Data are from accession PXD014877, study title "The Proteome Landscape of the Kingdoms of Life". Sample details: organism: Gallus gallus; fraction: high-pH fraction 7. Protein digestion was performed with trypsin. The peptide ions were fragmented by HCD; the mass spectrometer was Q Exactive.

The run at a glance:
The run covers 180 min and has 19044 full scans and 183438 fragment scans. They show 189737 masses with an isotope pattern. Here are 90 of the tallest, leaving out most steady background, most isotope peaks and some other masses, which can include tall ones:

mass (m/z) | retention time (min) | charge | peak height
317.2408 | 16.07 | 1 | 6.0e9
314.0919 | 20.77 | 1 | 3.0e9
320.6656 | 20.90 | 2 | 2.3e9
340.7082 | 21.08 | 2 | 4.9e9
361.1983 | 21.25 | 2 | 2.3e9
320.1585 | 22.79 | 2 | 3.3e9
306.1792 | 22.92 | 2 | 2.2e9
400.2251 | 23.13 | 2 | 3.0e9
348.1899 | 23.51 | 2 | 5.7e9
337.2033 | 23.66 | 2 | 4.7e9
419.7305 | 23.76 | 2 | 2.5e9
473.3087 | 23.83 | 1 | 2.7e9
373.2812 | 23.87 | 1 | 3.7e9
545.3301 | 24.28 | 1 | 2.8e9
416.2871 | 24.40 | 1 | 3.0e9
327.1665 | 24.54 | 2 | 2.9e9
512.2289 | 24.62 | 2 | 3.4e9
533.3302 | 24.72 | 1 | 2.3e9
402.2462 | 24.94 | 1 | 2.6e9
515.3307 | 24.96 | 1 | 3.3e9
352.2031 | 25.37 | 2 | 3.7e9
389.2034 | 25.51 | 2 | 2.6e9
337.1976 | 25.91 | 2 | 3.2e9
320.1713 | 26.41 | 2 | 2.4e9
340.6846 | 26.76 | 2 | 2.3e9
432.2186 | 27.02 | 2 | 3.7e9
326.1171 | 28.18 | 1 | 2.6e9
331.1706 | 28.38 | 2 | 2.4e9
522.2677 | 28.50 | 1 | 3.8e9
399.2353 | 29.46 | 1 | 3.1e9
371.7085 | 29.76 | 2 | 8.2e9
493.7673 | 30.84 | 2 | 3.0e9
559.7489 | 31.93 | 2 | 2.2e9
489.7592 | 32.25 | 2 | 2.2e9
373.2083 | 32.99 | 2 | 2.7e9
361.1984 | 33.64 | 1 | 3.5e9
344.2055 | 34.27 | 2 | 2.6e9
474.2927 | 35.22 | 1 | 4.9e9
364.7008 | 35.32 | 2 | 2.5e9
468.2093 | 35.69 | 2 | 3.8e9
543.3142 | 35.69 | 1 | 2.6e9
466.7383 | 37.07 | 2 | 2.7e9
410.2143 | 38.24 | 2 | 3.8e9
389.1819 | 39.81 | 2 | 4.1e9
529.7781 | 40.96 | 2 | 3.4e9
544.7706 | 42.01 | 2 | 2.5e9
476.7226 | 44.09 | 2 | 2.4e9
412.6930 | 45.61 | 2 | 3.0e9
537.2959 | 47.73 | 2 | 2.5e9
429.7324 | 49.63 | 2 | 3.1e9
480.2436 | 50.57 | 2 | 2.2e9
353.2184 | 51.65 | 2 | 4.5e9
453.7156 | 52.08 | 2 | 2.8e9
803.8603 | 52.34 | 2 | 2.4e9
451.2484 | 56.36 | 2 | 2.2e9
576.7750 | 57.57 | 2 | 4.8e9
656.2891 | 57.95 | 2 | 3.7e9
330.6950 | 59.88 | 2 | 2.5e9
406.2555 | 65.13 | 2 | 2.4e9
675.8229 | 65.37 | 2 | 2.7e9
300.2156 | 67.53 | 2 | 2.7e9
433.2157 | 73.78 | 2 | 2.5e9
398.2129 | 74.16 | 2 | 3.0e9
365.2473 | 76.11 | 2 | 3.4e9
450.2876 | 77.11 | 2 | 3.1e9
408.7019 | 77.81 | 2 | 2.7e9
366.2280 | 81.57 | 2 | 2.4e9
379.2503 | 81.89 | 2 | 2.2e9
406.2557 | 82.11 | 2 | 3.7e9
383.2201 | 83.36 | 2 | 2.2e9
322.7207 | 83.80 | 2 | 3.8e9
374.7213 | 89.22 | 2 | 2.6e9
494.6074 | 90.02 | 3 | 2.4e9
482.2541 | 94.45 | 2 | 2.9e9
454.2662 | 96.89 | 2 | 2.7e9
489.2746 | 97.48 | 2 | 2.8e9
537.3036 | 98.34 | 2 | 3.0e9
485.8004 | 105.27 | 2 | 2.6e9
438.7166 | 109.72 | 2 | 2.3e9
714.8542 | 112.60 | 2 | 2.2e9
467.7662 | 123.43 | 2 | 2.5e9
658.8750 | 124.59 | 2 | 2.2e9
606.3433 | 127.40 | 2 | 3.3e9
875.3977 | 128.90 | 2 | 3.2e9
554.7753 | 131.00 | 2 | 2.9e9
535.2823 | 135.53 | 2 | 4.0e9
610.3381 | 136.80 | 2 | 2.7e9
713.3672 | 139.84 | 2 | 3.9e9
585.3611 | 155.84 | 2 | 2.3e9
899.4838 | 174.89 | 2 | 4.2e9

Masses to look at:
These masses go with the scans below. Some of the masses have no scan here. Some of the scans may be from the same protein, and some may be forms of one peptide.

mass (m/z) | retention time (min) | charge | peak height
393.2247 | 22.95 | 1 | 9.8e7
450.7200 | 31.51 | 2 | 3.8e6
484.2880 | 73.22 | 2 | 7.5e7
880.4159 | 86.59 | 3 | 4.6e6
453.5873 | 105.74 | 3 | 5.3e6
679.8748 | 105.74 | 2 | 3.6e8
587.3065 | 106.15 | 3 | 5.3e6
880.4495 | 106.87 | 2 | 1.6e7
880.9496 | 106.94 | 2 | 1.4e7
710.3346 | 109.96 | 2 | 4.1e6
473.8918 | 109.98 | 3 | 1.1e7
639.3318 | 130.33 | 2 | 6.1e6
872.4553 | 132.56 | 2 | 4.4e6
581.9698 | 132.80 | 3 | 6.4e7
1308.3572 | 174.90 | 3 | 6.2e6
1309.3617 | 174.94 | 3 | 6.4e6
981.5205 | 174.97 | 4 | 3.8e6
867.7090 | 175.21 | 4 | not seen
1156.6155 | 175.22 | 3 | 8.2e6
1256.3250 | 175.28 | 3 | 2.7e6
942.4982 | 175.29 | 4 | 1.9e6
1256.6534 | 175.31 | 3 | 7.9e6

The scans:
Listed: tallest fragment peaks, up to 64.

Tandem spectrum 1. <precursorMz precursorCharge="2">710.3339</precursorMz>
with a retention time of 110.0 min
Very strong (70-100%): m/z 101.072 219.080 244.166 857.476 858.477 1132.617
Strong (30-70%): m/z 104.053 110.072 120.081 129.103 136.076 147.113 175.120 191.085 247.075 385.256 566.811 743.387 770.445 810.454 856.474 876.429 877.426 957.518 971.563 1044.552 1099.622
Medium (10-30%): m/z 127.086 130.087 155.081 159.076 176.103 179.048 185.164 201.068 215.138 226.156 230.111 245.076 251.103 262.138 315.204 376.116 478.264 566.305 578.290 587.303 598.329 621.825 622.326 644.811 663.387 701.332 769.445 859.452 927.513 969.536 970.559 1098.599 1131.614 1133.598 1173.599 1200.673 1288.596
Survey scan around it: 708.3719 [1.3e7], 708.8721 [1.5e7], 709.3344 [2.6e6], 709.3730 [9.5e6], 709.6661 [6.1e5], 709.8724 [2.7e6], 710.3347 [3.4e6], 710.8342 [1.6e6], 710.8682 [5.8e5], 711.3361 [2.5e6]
What each peak is:
m/z 104.053: M immonium
m/z 120.081: F immonium
m/z 129.103: y1-H2O
m/z 130.087: y1-NH3
m/z 136.076: Y immonium
m/z 147.113: y1
m/z 219.080: a2
m/z 226.156: y2-H2O
m/z 244.166: y2
m/z 247.075: b2
m/z 315.204: y3
m/z 376.116: b3
m/z 478.264: y4
m/z 578.290: y9-H2O++
m/z 587.303: y9++
m/z 644.811: y10++
m/z 663.387: y5
m/z 701.332: parent-H2O++
m/z 810.454: y6
m/z 957.518: y7
m/z 1044.552: y8
m/z 1173.599: y9
Sequence: MDESFFK(cam)YAPK - 0.90

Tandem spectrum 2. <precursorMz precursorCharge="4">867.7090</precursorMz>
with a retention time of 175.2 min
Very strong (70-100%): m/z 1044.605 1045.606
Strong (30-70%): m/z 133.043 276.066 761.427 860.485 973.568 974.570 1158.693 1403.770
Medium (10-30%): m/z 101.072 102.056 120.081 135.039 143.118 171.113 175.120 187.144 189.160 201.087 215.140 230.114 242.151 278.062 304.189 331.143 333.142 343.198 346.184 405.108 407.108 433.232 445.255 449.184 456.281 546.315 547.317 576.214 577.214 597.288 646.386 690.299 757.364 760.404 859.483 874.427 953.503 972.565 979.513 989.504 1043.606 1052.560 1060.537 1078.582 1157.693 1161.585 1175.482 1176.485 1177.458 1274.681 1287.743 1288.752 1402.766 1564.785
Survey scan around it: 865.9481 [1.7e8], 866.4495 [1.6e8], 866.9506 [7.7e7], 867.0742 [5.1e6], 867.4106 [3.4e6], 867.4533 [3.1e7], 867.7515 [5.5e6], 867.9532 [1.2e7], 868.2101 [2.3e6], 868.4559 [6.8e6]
What each peak is:
m/z 101.072: Q immonium
m/z 102.056: E immonium
m/z 175.120: y1
m/z 187.144: a2
m/z 215.140: b2
m/z 343.198: b3
m/z 346.184: y3
m/z 445.255: y4
m/z 456.281: b4
m/z 953.503: b9
m/z 989.504: y9
m/z 1052.560: b10
m/z 1060.537: y10
m/z 1161.585: y11
m/z 1274.681: y12
Sequence: TLQLPVDDAVISESTPIAETILTASNETLVGNR - 0.90

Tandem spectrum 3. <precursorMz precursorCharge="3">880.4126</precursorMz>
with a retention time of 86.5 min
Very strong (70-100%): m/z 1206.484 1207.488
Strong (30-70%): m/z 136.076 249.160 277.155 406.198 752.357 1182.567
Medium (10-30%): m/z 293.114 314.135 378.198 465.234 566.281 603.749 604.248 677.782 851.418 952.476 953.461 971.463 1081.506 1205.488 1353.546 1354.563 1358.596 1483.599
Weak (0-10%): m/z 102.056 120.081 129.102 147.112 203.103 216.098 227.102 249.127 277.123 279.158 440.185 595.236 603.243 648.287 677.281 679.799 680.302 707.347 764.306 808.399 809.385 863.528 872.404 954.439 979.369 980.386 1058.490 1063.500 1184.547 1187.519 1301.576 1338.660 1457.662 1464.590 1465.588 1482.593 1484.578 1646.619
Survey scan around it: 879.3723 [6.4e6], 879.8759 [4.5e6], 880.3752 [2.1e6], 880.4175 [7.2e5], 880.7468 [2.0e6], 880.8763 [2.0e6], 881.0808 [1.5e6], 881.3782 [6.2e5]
What each peak is:
m/z 102.056: E immonium
m/z 129.102: y1-H2O
m/z 136.076: Y immonium
m/z 147.112: y1
m/z 378.198: y4
m/z 465.234: y5
m/z 566.281: y6
m/z 679.799: b12++
m/z 680.302: b12++ 13C
m/z 707.347: b6
m/z 752.357: y7
m/z 808.399: b7
m/z 851.418: y8
m/z 952.476: y9
m/z 953.461: b8-H2O
m/z 954.439: b8-NH3
m/z 971.463: b8
m/z 1058.490: b9
m/z 1063.500: y10-H2O
m/z 1081.506: y10
m/z 1182.567: y11
m/z 1301.576: b11
m/z 1338.660: y13
m/z 1358.596: b12
m/z 1457.662: b13
Sequence: VVEHNQTYSQDGVTETVWTSGSSK - 0.99

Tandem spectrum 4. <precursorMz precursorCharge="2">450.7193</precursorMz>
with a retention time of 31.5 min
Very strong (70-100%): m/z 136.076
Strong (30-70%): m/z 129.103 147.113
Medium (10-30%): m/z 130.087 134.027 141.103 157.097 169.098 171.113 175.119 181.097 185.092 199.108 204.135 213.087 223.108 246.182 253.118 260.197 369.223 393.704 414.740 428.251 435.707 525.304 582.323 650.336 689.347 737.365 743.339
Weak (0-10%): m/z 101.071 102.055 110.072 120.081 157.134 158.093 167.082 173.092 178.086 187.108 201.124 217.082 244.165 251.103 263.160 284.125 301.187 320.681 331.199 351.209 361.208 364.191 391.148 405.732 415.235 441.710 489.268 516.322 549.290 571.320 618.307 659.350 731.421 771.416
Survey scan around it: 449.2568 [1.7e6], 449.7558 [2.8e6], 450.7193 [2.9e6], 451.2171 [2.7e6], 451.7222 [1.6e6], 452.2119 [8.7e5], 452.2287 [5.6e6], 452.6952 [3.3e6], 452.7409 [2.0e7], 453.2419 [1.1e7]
What each peak is:
m/z 129.103: y1-H2O
m/z 130.087: y1-NH3
m/z 136.076: Y immonium
m/z 147.113: y1
m/z 223.108: a2
m/z 251.103: b2
m/z 260.197: y2
m/z 391.148: internal TSSD
m/z 441.710: parent-H2O++
m/z 549.290: y5
m/z 650.336: y6
m/z 737.365: y7
Sequence: YSTSSDIK - 0.98

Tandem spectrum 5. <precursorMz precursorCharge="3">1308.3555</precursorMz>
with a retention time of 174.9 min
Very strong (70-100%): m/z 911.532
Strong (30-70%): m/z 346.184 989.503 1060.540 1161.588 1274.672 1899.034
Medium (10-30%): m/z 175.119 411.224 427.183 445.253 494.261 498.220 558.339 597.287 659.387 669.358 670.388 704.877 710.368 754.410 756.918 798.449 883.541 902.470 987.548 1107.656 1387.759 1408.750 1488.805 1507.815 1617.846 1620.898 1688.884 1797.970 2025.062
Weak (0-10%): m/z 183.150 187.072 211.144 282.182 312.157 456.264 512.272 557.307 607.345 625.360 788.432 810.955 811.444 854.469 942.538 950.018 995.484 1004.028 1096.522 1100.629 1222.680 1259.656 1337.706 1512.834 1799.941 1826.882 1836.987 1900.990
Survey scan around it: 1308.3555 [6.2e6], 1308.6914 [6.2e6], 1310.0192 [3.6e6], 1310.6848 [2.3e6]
Relative to scan 2, the neutral mass is about 455.24 Da heavier. Shared peaks include scan 2's y1, y3, y4, y9, y10, y11 and y12. Shifted by that mass: that scan's b2 to 670.388 (b6 here), b3 to 798.449 (b7 here), b4 to 911.532 (b8 here), b9 to 1408.750 (b13 here), b10 to 1507.815 (b14 here).
What each peak is:
m/z 175.119: y1
m/z 183.150: internal LP-CO
m/z 187.072: internal DA
m/z 211.144: internal LP
m/z 282.182: internal PIA
m/z 312.157: internal PVD
m/z 346.184: y3
m/z 411.224: internal PIAE
m/z 427.183: internal PVDD
m/z 445.253: y4
m/z 498.220: internal PVDDA
m/z 512.272: internal PIAET
m/z 557.307: b5
m/z 558.339: y5
m/z 597.287: internal PVDDAV
m/z 625.360: internal PIAETI
m/z 659.387: y6
m/z 669.358: b12++
m/z 670.388: b6
m/z 704.877: b13++
m/z 754.410: b14++
m/z 788.432: y7
m/z 798.449: b7
m/z 810.955: b15++
m/z 854.469: b16++
m/z 883.541: a8
m/z 902.470: y8
m/z 911.532: b8
m/z 950.018: y18++
m/z 989.503: y9
m/z 1004.028: b19-H2O++
m/z 1060.540: y10
m/z 1107.656: b10
m/z 1161.588: y11
m/z 1222.680: b11
m/z 1259.656: b24-H2O++
m/z 1274.672: y12
m/z 1337.706: b12
m/z 1387.759: y13
m/z 1408.750: b13
m/z 1488.805: y14
m/z 1507.815: b14
m/z 1617.846: y15
m/z 1620.898: b15
m/z 1688.884: y16
m/z 1836.987: b17
m/z 1899.034: y18
m/z 2025.062: b19
Sequence: RVEATLQLPVDDAVISESTPIAETILTASNETLVGNR - 0.99

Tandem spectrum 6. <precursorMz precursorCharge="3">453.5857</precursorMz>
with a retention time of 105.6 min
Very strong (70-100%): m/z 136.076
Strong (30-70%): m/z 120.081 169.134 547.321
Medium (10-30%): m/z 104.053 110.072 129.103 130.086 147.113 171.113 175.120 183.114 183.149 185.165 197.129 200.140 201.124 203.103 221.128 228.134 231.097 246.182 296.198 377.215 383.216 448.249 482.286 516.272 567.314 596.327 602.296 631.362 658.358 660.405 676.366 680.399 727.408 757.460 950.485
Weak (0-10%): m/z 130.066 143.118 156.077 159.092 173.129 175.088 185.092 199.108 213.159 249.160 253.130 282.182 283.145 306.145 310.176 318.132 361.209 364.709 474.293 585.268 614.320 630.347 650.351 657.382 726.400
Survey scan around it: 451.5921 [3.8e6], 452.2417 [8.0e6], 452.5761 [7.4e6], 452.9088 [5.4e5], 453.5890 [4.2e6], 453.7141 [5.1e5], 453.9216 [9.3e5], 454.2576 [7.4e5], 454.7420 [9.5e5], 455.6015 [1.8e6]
What each peak is:
m/z 136.076: Y immonium
m/z 175.120: y1
m/z 377.215: y3
m/z 448.249: y4
m/z 547.321: y5
m/z 585.268: b6-NH3
m/z 602.296: b6
m/z 660.405: y6
m/z 757.460: y7
Sequence: YGINPGPIVATTR - 0.99

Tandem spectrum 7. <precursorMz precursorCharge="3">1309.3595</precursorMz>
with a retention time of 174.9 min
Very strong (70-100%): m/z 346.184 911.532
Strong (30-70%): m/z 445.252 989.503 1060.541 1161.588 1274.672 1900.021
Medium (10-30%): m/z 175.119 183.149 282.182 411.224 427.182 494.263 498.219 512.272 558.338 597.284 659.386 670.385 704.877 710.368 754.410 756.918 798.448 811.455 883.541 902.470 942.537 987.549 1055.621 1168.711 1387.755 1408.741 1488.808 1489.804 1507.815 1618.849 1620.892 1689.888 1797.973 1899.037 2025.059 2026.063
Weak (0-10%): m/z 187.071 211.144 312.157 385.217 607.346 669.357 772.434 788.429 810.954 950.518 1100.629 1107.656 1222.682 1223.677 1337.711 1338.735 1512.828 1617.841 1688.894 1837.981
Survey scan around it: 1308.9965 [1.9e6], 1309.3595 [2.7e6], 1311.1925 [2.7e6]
What each peak is:
m/z 175.119: y1
m/z 183.149: internal LP-CO
m/z 187.071: internal DA
m/z 211.144: internal LP
m/z 282.182: internal PIA
m/z 312.157: internal PVD
m/z 346.184: y3
m/z 385.217: b3
m/z 411.224: internal PIAE
m/z 427.182: internal PVDD
m/z 445.252: y4
m/z 498.219: internal PVDDA
m/z 512.272: internal PIAET
m/z 558.338: y5
m/z 659.386: y6
m/z 669.357: b12++
m/z 670.385: b6
m/z 704.877: b13++
m/z 754.410: b14++
m/z 788.429: y7
m/z 798.448: b7
m/z 810.954: b15++
m/z 811.455: b15++ 13C
m/z 883.541: a8
m/z 902.470: y8
m/z 911.532: b8
m/z 989.503: y9
m/z 1060.541: y10
m/z 1107.656: b10
m/z 1161.588: y11
m/z 1222.682: b11
m/z 1223.677: b11 13C
m/z 1274.672: y12
m/z 1337.711: b12
m/z 1387.755: y13
m/z 1408.741: b13
m/z 1488.808: y14
m/z 1489.804: b14-H2O
m/z 1507.815: b14
m/z 1617.841: y15
m/z 1618.849: y15 13C
m/z 1620.892: b15
m/z 1688.894: y16
m/z 1689.888: y16 13C
m/z 1899.037: y18
m/z 2025.059: b19
m/z 2026.063: b19 13C
Sequence: RVEATLQLPVDDAVISESTPIAETILTASNETLVGNR with an M+3 precursor - 0.99

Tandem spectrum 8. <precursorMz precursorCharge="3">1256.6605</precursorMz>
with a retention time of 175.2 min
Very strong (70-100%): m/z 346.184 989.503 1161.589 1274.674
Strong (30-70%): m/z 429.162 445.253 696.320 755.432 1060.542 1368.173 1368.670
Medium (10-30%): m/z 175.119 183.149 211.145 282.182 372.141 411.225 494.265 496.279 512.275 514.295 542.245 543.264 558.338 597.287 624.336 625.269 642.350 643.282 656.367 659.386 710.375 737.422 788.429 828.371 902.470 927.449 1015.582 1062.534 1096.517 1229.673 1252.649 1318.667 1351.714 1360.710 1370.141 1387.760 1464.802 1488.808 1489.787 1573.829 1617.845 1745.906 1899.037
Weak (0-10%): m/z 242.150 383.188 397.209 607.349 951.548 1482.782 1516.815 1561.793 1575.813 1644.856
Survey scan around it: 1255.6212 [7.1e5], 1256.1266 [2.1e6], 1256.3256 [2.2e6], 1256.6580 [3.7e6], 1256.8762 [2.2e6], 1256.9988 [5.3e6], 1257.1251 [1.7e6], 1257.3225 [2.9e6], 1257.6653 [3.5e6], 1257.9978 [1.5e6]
What each peak is:
m/z 175.119: y1
m/z 183.149: internal LP-CO
m/z 211.145: internal LP
m/z 242.150: internal LQ
m/z 282.182: internal PIA
m/z 346.184: y3
m/z 411.225: internal PIAE
m/z 445.253: y4
m/z 496.279: b5-H2O
m/z 512.275: internal PIAET
m/z 558.338: y5
m/z 597.287: internal PVDDAV
m/z 624.336: b6-H2O
m/z 642.350: b6
m/z 659.386: y6
m/z 737.422: b7-H2O
m/z 755.432: b7
m/z 788.429: y7
m/z 902.470: y8
m/z 951.548: b9
m/z 989.503: y9
m/z 1060.542: y10
m/z 1161.589: y11
m/z 1252.649: b12
m/z 1274.674: y12
m/z 1351.714: b13
m/z 1387.760: y13
m/z 1464.802: b14
m/z 1488.808: y14
m/z 1617.845: y15
m/z 1899.037: y18
Sequence: VEATLQLPVDDAVISESTPIAETILTASNETLVGNR with an M+1 precursor - 0.99

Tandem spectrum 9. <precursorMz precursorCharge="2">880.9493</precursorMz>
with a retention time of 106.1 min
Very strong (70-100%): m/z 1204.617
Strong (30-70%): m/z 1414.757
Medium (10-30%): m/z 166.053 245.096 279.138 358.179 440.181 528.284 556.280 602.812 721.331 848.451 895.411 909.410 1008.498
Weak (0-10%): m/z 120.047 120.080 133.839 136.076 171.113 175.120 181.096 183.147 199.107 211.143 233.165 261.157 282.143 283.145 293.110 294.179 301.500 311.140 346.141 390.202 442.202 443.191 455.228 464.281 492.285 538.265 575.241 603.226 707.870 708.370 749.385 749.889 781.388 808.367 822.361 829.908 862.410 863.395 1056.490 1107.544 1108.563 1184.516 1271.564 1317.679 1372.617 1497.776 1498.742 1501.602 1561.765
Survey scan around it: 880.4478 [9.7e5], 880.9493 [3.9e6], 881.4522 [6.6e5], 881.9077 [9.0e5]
What each peak is:
m/z 171.113: a2
m/z 175.120: y1
m/z 181.096: b2-H2O
m/z 183.147: internal PL-CO
m/z 199.107: b2
m/z 211.143: internal PL
m/z 245.096: internal PM(ox)
m/z 282.143: b3-CH4SO
m/z 346.141: b3
m/z 358.179: internal M(ox)PL
m/z 443.191: b4
m/z 455.228: internal PM(ox)PL
m/z 528.284: a5
m/z 538.265: b5-H2O
m/z 556.280: b5
m/z 602.812: y11++
m/z 707.870: y13++
m/z 708.370: y13++ 13C
m/z 781.388: y14++
m/z 808.367: y7
m/z 829.908: y15++
m/z 848.451: parent-CH4SO++
m/z 895.411: y8
m/z 1008.498: y9
m/z 1107.544: y10
m/z 1204.617: y11
m/z 1317.679: y12
m/z 1414.757: y13
m/z 1497.776: y14-CH4SO
m/z 1561.765: y14
Sequence: TPM(ox)PLPVISSTTENTR with an M+1 precursor - 0.99

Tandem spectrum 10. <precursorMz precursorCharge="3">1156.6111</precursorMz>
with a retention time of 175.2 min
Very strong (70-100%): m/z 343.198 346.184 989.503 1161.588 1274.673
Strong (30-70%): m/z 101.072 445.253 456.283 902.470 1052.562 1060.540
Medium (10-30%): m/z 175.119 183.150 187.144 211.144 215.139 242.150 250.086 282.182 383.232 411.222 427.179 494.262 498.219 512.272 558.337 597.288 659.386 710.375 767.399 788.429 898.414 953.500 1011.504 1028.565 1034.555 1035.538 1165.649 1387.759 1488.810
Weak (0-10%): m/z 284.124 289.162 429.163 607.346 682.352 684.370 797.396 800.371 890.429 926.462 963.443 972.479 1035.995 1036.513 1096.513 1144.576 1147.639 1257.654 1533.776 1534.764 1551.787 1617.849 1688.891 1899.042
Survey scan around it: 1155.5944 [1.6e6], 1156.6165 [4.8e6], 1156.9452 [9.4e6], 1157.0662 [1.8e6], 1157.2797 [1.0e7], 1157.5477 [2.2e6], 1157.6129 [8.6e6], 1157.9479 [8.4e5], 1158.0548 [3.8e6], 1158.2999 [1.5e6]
Same neutral mass as scan 2, in a different charge state and at about the same time. The peaks in common include that scan's b10, y1, y3, y4, y9, y10, y11 and y12.
What each peak is:
m/z 101.072: Q immonium
m/z 175.119: y1
m/z 183.150: internal LP-CO
m/z 187.144: a2
m/z 211.144: internal LP
m/z 215.139: b2
m/z 242.150: internal LQ
m/z 282.182: internal PIA
m/z 289.162: y2
m/z 343.198: b3
m/z 346.184: y3
m/z 383.232: internal TPIA
m/z 411.222: internal PIAE
m/z 445.253: y4
m/z 456.283: b4
m/z 498.219: internal PVDDA
m/z 512.272: internal PIAET
m/z 558.337: y5
m/z 597.288: internal PVDDAV
m/z 659.386: y6
m/z 788.429: y7
m/z 902.470: y8
m/z 953.500: b9
m/z 972.479: y9-NH3
m/z 989.503: y9
m/z 1034.555: b10-H2O
m/z 1035.538: b10-NH3
m/z 1052.562: b10
m/z 1060.540: y10
m/z 1147.639: b11-H2O
m/z 1161.588: y11
m/z 1165.649: b11
m/z 1257.654: y12-NH3
m/z 1274.673: y12
m/z 1387.759: y13
m/z 1488.810: y14
m/z 1551.787: b15-H2O
m/z 1617.849: y15
m/z 1688.891: y16
Sequence: TLQLPVDDAVISESTPIAETILTASNETLVGNR - 0.99

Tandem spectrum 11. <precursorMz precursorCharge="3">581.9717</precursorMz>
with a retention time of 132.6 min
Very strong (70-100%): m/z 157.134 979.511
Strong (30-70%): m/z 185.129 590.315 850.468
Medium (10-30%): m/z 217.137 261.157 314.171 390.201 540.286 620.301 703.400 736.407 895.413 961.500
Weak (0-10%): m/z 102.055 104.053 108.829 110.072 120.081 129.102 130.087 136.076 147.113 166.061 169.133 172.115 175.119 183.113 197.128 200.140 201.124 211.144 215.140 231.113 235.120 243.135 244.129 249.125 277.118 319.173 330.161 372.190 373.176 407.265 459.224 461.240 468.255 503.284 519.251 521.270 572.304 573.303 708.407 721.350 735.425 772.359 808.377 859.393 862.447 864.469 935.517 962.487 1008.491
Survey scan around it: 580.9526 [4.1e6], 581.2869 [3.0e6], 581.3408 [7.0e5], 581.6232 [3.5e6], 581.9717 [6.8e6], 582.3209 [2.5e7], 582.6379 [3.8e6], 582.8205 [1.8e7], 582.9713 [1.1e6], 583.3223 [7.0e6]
What each peak is:
m/z 102.055: E immonium
m/z 104.053: M immonium
m/z 175.119: y1
m/z 519.251: y4
m/z 540.286: b5
m/z 620.301: y5
m/z 708.407: a7
m/z 721.350: y6
m/z 736.407: b7
m/z 808.377: y7
m/z 895.413: y8
m/z 1008.491: y9
Sequence: TPMPLPVISSTTENTR - 0.99

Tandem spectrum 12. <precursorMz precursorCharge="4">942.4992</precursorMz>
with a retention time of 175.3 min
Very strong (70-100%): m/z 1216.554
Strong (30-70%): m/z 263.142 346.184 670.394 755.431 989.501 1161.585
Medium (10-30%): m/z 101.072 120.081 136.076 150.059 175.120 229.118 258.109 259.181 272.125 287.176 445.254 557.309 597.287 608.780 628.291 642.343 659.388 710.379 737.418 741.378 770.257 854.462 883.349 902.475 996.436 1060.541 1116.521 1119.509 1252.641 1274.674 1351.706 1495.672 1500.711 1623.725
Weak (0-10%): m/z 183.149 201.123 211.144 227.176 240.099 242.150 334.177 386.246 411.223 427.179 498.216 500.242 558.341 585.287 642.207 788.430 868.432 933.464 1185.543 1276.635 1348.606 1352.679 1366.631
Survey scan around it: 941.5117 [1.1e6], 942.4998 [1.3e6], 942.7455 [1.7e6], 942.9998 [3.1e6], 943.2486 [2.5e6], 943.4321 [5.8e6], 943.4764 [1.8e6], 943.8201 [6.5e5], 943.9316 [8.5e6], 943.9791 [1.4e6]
Against scan 5, this peptide measures about 156.08 Da lighter. Recurring here: scan 5's y5, y6, y7, y8, y9, y10, y11 and y12.
What each peak is:
m/z 101.072: Q immonium
m/z 175.120: y1
m/z 201.123: a2
m/z 229.118: b2
m/z 346.184: y3
m/z 411.223: internal PIAE
m/z 445.254: y4
m/z 558.341: y5
m/z 597.287: internal PVDDAV
m/z 642.343: b6
m/z 659.388: y6
m/z 737.418: b7-H2O
m/z 755.431: b7
m/z 788.430: y7
m/z 902.475: y8
m/z 989.501: y9
m/z 1060.541: y10
m/z 1161.585: y11
m/z 1252.641: b12
m/z 1274.674: y12
m/z 1351.706: b13
Sequence: VEATLQLPVDDAVISESTPIAETILTASNETLVGNR - 0.90

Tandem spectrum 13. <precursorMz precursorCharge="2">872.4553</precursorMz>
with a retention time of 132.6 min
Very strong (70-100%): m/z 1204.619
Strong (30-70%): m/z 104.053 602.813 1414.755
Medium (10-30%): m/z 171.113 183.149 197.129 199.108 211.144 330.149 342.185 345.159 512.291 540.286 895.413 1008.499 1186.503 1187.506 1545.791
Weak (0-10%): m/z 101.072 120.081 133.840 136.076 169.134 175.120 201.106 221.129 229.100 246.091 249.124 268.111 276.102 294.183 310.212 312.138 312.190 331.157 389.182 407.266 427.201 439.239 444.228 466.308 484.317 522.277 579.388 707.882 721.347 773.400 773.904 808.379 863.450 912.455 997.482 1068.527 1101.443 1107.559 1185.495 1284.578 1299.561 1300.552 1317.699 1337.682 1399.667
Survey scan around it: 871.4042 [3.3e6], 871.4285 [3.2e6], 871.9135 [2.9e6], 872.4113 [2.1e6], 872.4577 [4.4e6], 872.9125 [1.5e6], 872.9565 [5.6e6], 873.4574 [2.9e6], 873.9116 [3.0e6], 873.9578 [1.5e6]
The same neutral mass as scan 11, in a different charge state and at about the same time. Shared peaks include scan 11's b5, y1, y6, y7, y8 and y9.
What each peak is:
m/z 104.053: M immonium
m/z 169.134: internal PV-CO
m/z 171.113: a2
m/z 175.120: y1
m/z 183.149: internal PL-CO
m/z 197.129: internal PV
m/z 199.108: b2
m/z 201.106: internal PM-CO
m/z 211.144: internal PL
m/z 229.100: internal PM
m/z 310.212: internal LPV
m/z 312.138: b3-H2O
m/z 330.149: b3
m/z 342.185: internal MPL
m/z 407.266: internal PLPV
m/z 427.201: b4
m/z 439.239: internal PMPL
m/z 512.291: a5
m/z 522.277: b5-H2O
m/z 540.286: b5
m/z 602.813: y11++
m/z 707.882: y13++
m/z 721.347: y6
m/z 773.400: y14++
m/z 773.904: y14++ 13C
m/z 808.379: y7
m/z 863.450: parent-H2O++
m/z 895.413: y8
m/z 1008.499: y9
m/z 1107.559: y10
m/z 1204.619: y11
m/z 1317.699: y12
m/z 1414.755: y13
m/z 1545.791: y14
Sequence: TPMPLPVISSTTENTR - 0.99

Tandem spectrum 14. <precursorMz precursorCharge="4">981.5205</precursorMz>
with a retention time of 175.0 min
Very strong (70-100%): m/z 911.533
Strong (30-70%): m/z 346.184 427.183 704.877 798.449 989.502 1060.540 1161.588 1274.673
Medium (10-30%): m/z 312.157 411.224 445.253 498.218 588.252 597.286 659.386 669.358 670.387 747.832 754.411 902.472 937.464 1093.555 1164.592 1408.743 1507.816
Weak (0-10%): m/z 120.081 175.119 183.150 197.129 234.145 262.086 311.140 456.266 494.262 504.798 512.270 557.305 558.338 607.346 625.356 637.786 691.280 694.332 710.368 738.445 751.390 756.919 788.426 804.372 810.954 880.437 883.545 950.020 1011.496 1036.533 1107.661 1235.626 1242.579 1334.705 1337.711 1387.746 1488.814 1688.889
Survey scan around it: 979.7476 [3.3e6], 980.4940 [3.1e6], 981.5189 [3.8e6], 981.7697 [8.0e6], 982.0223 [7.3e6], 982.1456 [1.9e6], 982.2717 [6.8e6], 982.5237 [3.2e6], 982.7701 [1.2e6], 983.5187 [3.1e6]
Same neutral mass as scan 5, at another charge and at about the same time. The peaks in common include that scan's y9, y10, y11, y12, y13, y14, y16 and y18++.
What each peak is:
m/z 175.119: y1
m/z 197.129: internal PV
m/z 312.157: internal PVD
m/z 346.184: y3
m/z 411.224: internal PIAE
m/z 427.183: internal PVDD
m/z 445.253: y4
m/z 456.266: b8++
m/z 498.218: internal PVDDA
m/z 504.798: b9++
m/z 512.270: internal PIAET
m/z 557.305: b5
m/z 558.338: y5
m/z 597.286: internal PVDDAV
m/z 625.356: internal PIAETI
m/z 659.386: y6
m/z 669.358: b12++
m/z 670.387: b6
m/z 704.877: b13++
m/z 754.411: b14++
m/z 788.426: y7
m/z 798.449: b7
m/z 810.954: b15++
m/z 902.472: y8
m/z 911.533: b8
m/z 950.020: y18++
m/z 989.502: y9
m/z 1060.540: y10
m/z 1107.661: b10
m/z 1161.588: y11
m/z 1274.673: y12
m/z 1337.711: b12
m/z 1387.746: y13
m/z 1408.743: b13
m/z 1488.814: y14
m/z 1507.816: b14
m/z 1688.889: y16
Sequence: RVEATLQLPVDDAVISESTPIAETILTASNETLVGNR - 0.99

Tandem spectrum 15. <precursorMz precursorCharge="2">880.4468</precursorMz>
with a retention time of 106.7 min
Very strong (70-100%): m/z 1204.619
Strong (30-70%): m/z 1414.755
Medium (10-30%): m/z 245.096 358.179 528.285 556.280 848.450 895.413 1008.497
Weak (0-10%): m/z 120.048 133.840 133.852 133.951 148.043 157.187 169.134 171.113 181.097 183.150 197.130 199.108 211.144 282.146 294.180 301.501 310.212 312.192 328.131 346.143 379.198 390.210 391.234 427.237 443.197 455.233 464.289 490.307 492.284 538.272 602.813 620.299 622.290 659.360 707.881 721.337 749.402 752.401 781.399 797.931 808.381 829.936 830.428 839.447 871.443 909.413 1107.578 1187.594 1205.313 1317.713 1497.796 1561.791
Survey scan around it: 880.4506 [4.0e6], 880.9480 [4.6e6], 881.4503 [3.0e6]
Against scan 13, this peptide measures about 15.98 Da heavier. Shared peaks include that scan's y7, y8, y9, y11, y11++, y12, y13 and y13++. Moved by the same mass, divided by the ion's charge: that scan's b5 to 556.280, y14 to 1561.791, y14++ to 781.399.
What each peak is:
m/z 169.134: internal PV-CO
m/z 171.113: a2
m/z 181.097: b2-H2O
m/z 183.150: internal PL-CO
m/z 197.130: internal PV
m/z 199.108: b2
m/z 211.144: internal PL
m/z 245.096: internal PM(ox)
m/z 282.146: b3-CH4SO
m/z 310.212: internal LPV
m/z 328.131: b3-H2O
m/z 346.143: b3
m/z 358.179: internal M(ox)PL
m/z 379.198: b4-CH4SO
m/z 390.210: y3
m/z 443.197: b4
m/z 455.233: internal PM(ox)PL
m/z 492.284: b5-CH4SO
m/z 528.285: a5
m/z 538.272: b5-H2O
m/z 556.280: b5
m/z 602.813: y11++
m/z 620.299: y5
m/z 659.360: y12++
m/z 707.881: y13++
m/z 749.402: y14-CH4SO++
m/z 752.401: b7
m/z 781.399: y14++
m/z 808.381: y7
m/z 848.450: parent-CH4SO++
m/z 871.443: parent-H2O++
m/z 895.413: y8
m/z 1008.497: y9
m/z 1187.594: y11-NH3
m/z 1204.619: y11
m/z 1317.713: y12
m/z 1414.755: y13
m/z 1497.796: y14-CH4SO
m/z 1561.791: y14
Sequence: TPM(ox)PLPVISSTTENTR - 0.99

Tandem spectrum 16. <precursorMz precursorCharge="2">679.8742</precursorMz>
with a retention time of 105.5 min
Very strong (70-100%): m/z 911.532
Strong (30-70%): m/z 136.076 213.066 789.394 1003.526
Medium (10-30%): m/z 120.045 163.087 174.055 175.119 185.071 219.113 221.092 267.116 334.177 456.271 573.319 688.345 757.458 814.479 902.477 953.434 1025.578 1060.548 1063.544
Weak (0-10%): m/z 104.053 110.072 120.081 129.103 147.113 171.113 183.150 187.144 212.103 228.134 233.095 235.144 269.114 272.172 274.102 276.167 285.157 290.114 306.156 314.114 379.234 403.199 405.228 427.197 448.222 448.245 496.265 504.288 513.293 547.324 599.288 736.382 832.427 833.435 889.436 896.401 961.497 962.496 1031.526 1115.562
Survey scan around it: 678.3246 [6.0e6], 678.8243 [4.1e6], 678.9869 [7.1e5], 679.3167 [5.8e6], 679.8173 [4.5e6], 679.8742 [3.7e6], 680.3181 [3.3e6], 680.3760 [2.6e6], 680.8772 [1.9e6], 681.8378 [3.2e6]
Same neutral mass as scan 6, in a different charge state and at about the same time. Recurring here: scan 6's y1, y5 and y7.
What each peak is:
m/z 136.076: Y immonium
m/z 175.119: y1
m/z 221.092: b2
m/z 276.167: y2
m/z 285.157: internal GIN
m/z 334.177: b3
m/z 379.234: y7++
m/z 448.222: b4
m/z 456.271: y9++
m/z 504.288: y10-H2O++
m/z 513.293: y10++
m/z 547.324: y5
m/z 757.458: y7
m/z 814.479: y8
m/z 911.532: y9
m/z 1025.578: y10
Sequence: YGINPGPIVATTR - 0.99

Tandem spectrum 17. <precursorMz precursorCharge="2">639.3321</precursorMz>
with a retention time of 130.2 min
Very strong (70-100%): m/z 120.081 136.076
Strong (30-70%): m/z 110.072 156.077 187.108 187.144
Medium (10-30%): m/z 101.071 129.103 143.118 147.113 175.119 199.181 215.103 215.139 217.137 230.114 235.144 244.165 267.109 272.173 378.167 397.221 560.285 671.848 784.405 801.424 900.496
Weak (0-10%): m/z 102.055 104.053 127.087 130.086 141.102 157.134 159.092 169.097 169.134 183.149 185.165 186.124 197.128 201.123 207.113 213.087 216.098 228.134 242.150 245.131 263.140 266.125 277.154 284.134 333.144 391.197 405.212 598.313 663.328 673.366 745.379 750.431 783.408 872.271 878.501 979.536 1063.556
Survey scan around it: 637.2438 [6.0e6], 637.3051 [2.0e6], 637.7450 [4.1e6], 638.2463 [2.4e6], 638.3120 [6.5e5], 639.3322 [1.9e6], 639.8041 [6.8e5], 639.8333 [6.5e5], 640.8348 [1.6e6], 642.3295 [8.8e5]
What each peak is:
m/z 101.071: Q immonium
m/z 110.072: H immonium
m/z 136.076: Y immonium
m/z 156.077: y1
m/z 187.108: a2
m/z 215.103: b2
m/z 266.125: y2-H2O
m/z 267.109: y2-NH3
m/z 284.134: y2
m/z 378.167: b3
m/z 391.197: internal YVQ
m/z 397.221: y3
m/z 405.212: internal QLY
m/z 560.285: y4
m/z 673.366: y5
m/z 784.405: y6-NH3
m/z 801.424: y6
m/z 900.496: y7
m/z 1063.556: y8
Sequence: DVYVQLYLQH - 0.99

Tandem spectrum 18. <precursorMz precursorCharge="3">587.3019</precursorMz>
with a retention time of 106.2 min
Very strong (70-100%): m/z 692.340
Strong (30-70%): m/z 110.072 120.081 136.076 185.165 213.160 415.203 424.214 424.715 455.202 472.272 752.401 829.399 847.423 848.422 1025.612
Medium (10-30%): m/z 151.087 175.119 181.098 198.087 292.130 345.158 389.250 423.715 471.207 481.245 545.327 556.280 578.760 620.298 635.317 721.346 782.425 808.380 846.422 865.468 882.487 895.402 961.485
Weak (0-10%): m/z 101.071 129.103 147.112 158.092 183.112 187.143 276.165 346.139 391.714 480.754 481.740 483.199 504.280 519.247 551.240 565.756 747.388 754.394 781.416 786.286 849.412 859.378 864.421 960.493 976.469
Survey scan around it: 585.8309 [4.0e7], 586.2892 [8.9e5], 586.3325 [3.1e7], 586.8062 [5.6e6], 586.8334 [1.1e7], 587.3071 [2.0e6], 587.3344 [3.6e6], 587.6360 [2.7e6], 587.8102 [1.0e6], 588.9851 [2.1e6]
The same neutral mass as scan 15, at another charge and at about the same time. Shared peaks include scan 15's b3, b5, b7, y5, y7 and y8.
What each peak is:
m/z 158.092: y1-NH3
m/z 175.119: y1
m/z 181.098: b2-H2O
m/z 276.165: y2
m/z 346.139: b3
m/z 519.247: y4
m/z 556.280: b5
m/z 620.298: y5
m/z 635.317: b6-H2O
m/z 721.346: y6
m/z 752.401: b7
m/z 808.380: y7
m/z 895.402: y8
Sequence: TPM(ox)PLPVISSTTENTR - 0.99

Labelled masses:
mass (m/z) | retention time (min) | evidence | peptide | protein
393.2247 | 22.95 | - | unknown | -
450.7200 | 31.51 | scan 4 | YSTSSDIK | TMPO
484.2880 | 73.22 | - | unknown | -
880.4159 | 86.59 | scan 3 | VVEHNQTYSQDGVTETVWTSGSSK | TMPO
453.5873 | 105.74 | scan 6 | YGINPGPIVATTR | TMPO
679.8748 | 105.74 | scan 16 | YGINPGPIVATTR | TMPO
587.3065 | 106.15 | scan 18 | TPM(ox)PLPVISSTTENTR | TMPO
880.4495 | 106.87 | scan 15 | TPM(ox)PLPVISSTTENTR | TMPO
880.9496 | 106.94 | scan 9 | TPM(ox)PLPVISSTTENTR with an M+1 precursor | TMPO
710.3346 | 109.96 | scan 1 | MDESFFK(cam)YAPK | TMPO
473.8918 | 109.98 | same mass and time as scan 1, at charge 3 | MDESFFK(cam)YAPK | TMPO
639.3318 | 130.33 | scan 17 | DVYVQLYLQH | TMPO
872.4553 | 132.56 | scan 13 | TPMPLPVISSTTENTR | TMPO
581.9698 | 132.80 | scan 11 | TPMPLPVISSTTENTR | TMPO
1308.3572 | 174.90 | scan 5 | RVEATLQLPVDDAVISESTPIAETILTASNETLVGNR | TMPO
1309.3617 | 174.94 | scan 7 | RVEATLQLPVDDAVISESTPIAETILTASNETLVGNR with an M+3 precursor | TMPO
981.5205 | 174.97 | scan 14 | RVEATLQLPVDDAVISESTPIAETILTASNETLVGNR | TMPO
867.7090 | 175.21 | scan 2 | TLQLPVDDAVISESTPIAETILTASNETLVGNR | TMPO
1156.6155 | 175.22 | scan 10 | TLQLPVDDAVISESTPIAETILTASNETLVGNR | TMPO
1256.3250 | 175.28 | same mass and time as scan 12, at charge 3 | VEATLQLPVDDAVISESTPIAETILTASNETLVGNR | TMPO
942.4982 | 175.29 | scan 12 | VEATLQLPVDDAVISESTPIAETILTASNETLVGNR | TMPO
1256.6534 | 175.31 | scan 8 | VEATLQLPVDDAVISESTPIAETILTASNETLVGNR with an M+1 precursor | TMPO

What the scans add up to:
- Scans 1, 2, 3, 4, 5, 6, 7, 8, 9, 10, 11, 12, 13, 14, 15, 16, 17 and 18: 9 peptides of Thymopoietin (TMPO, A0A8V0YQB2). These scans cover residues 35-44, 114-126, 145-160, 204-227, 249-285 and 424-442 of its 498 residues.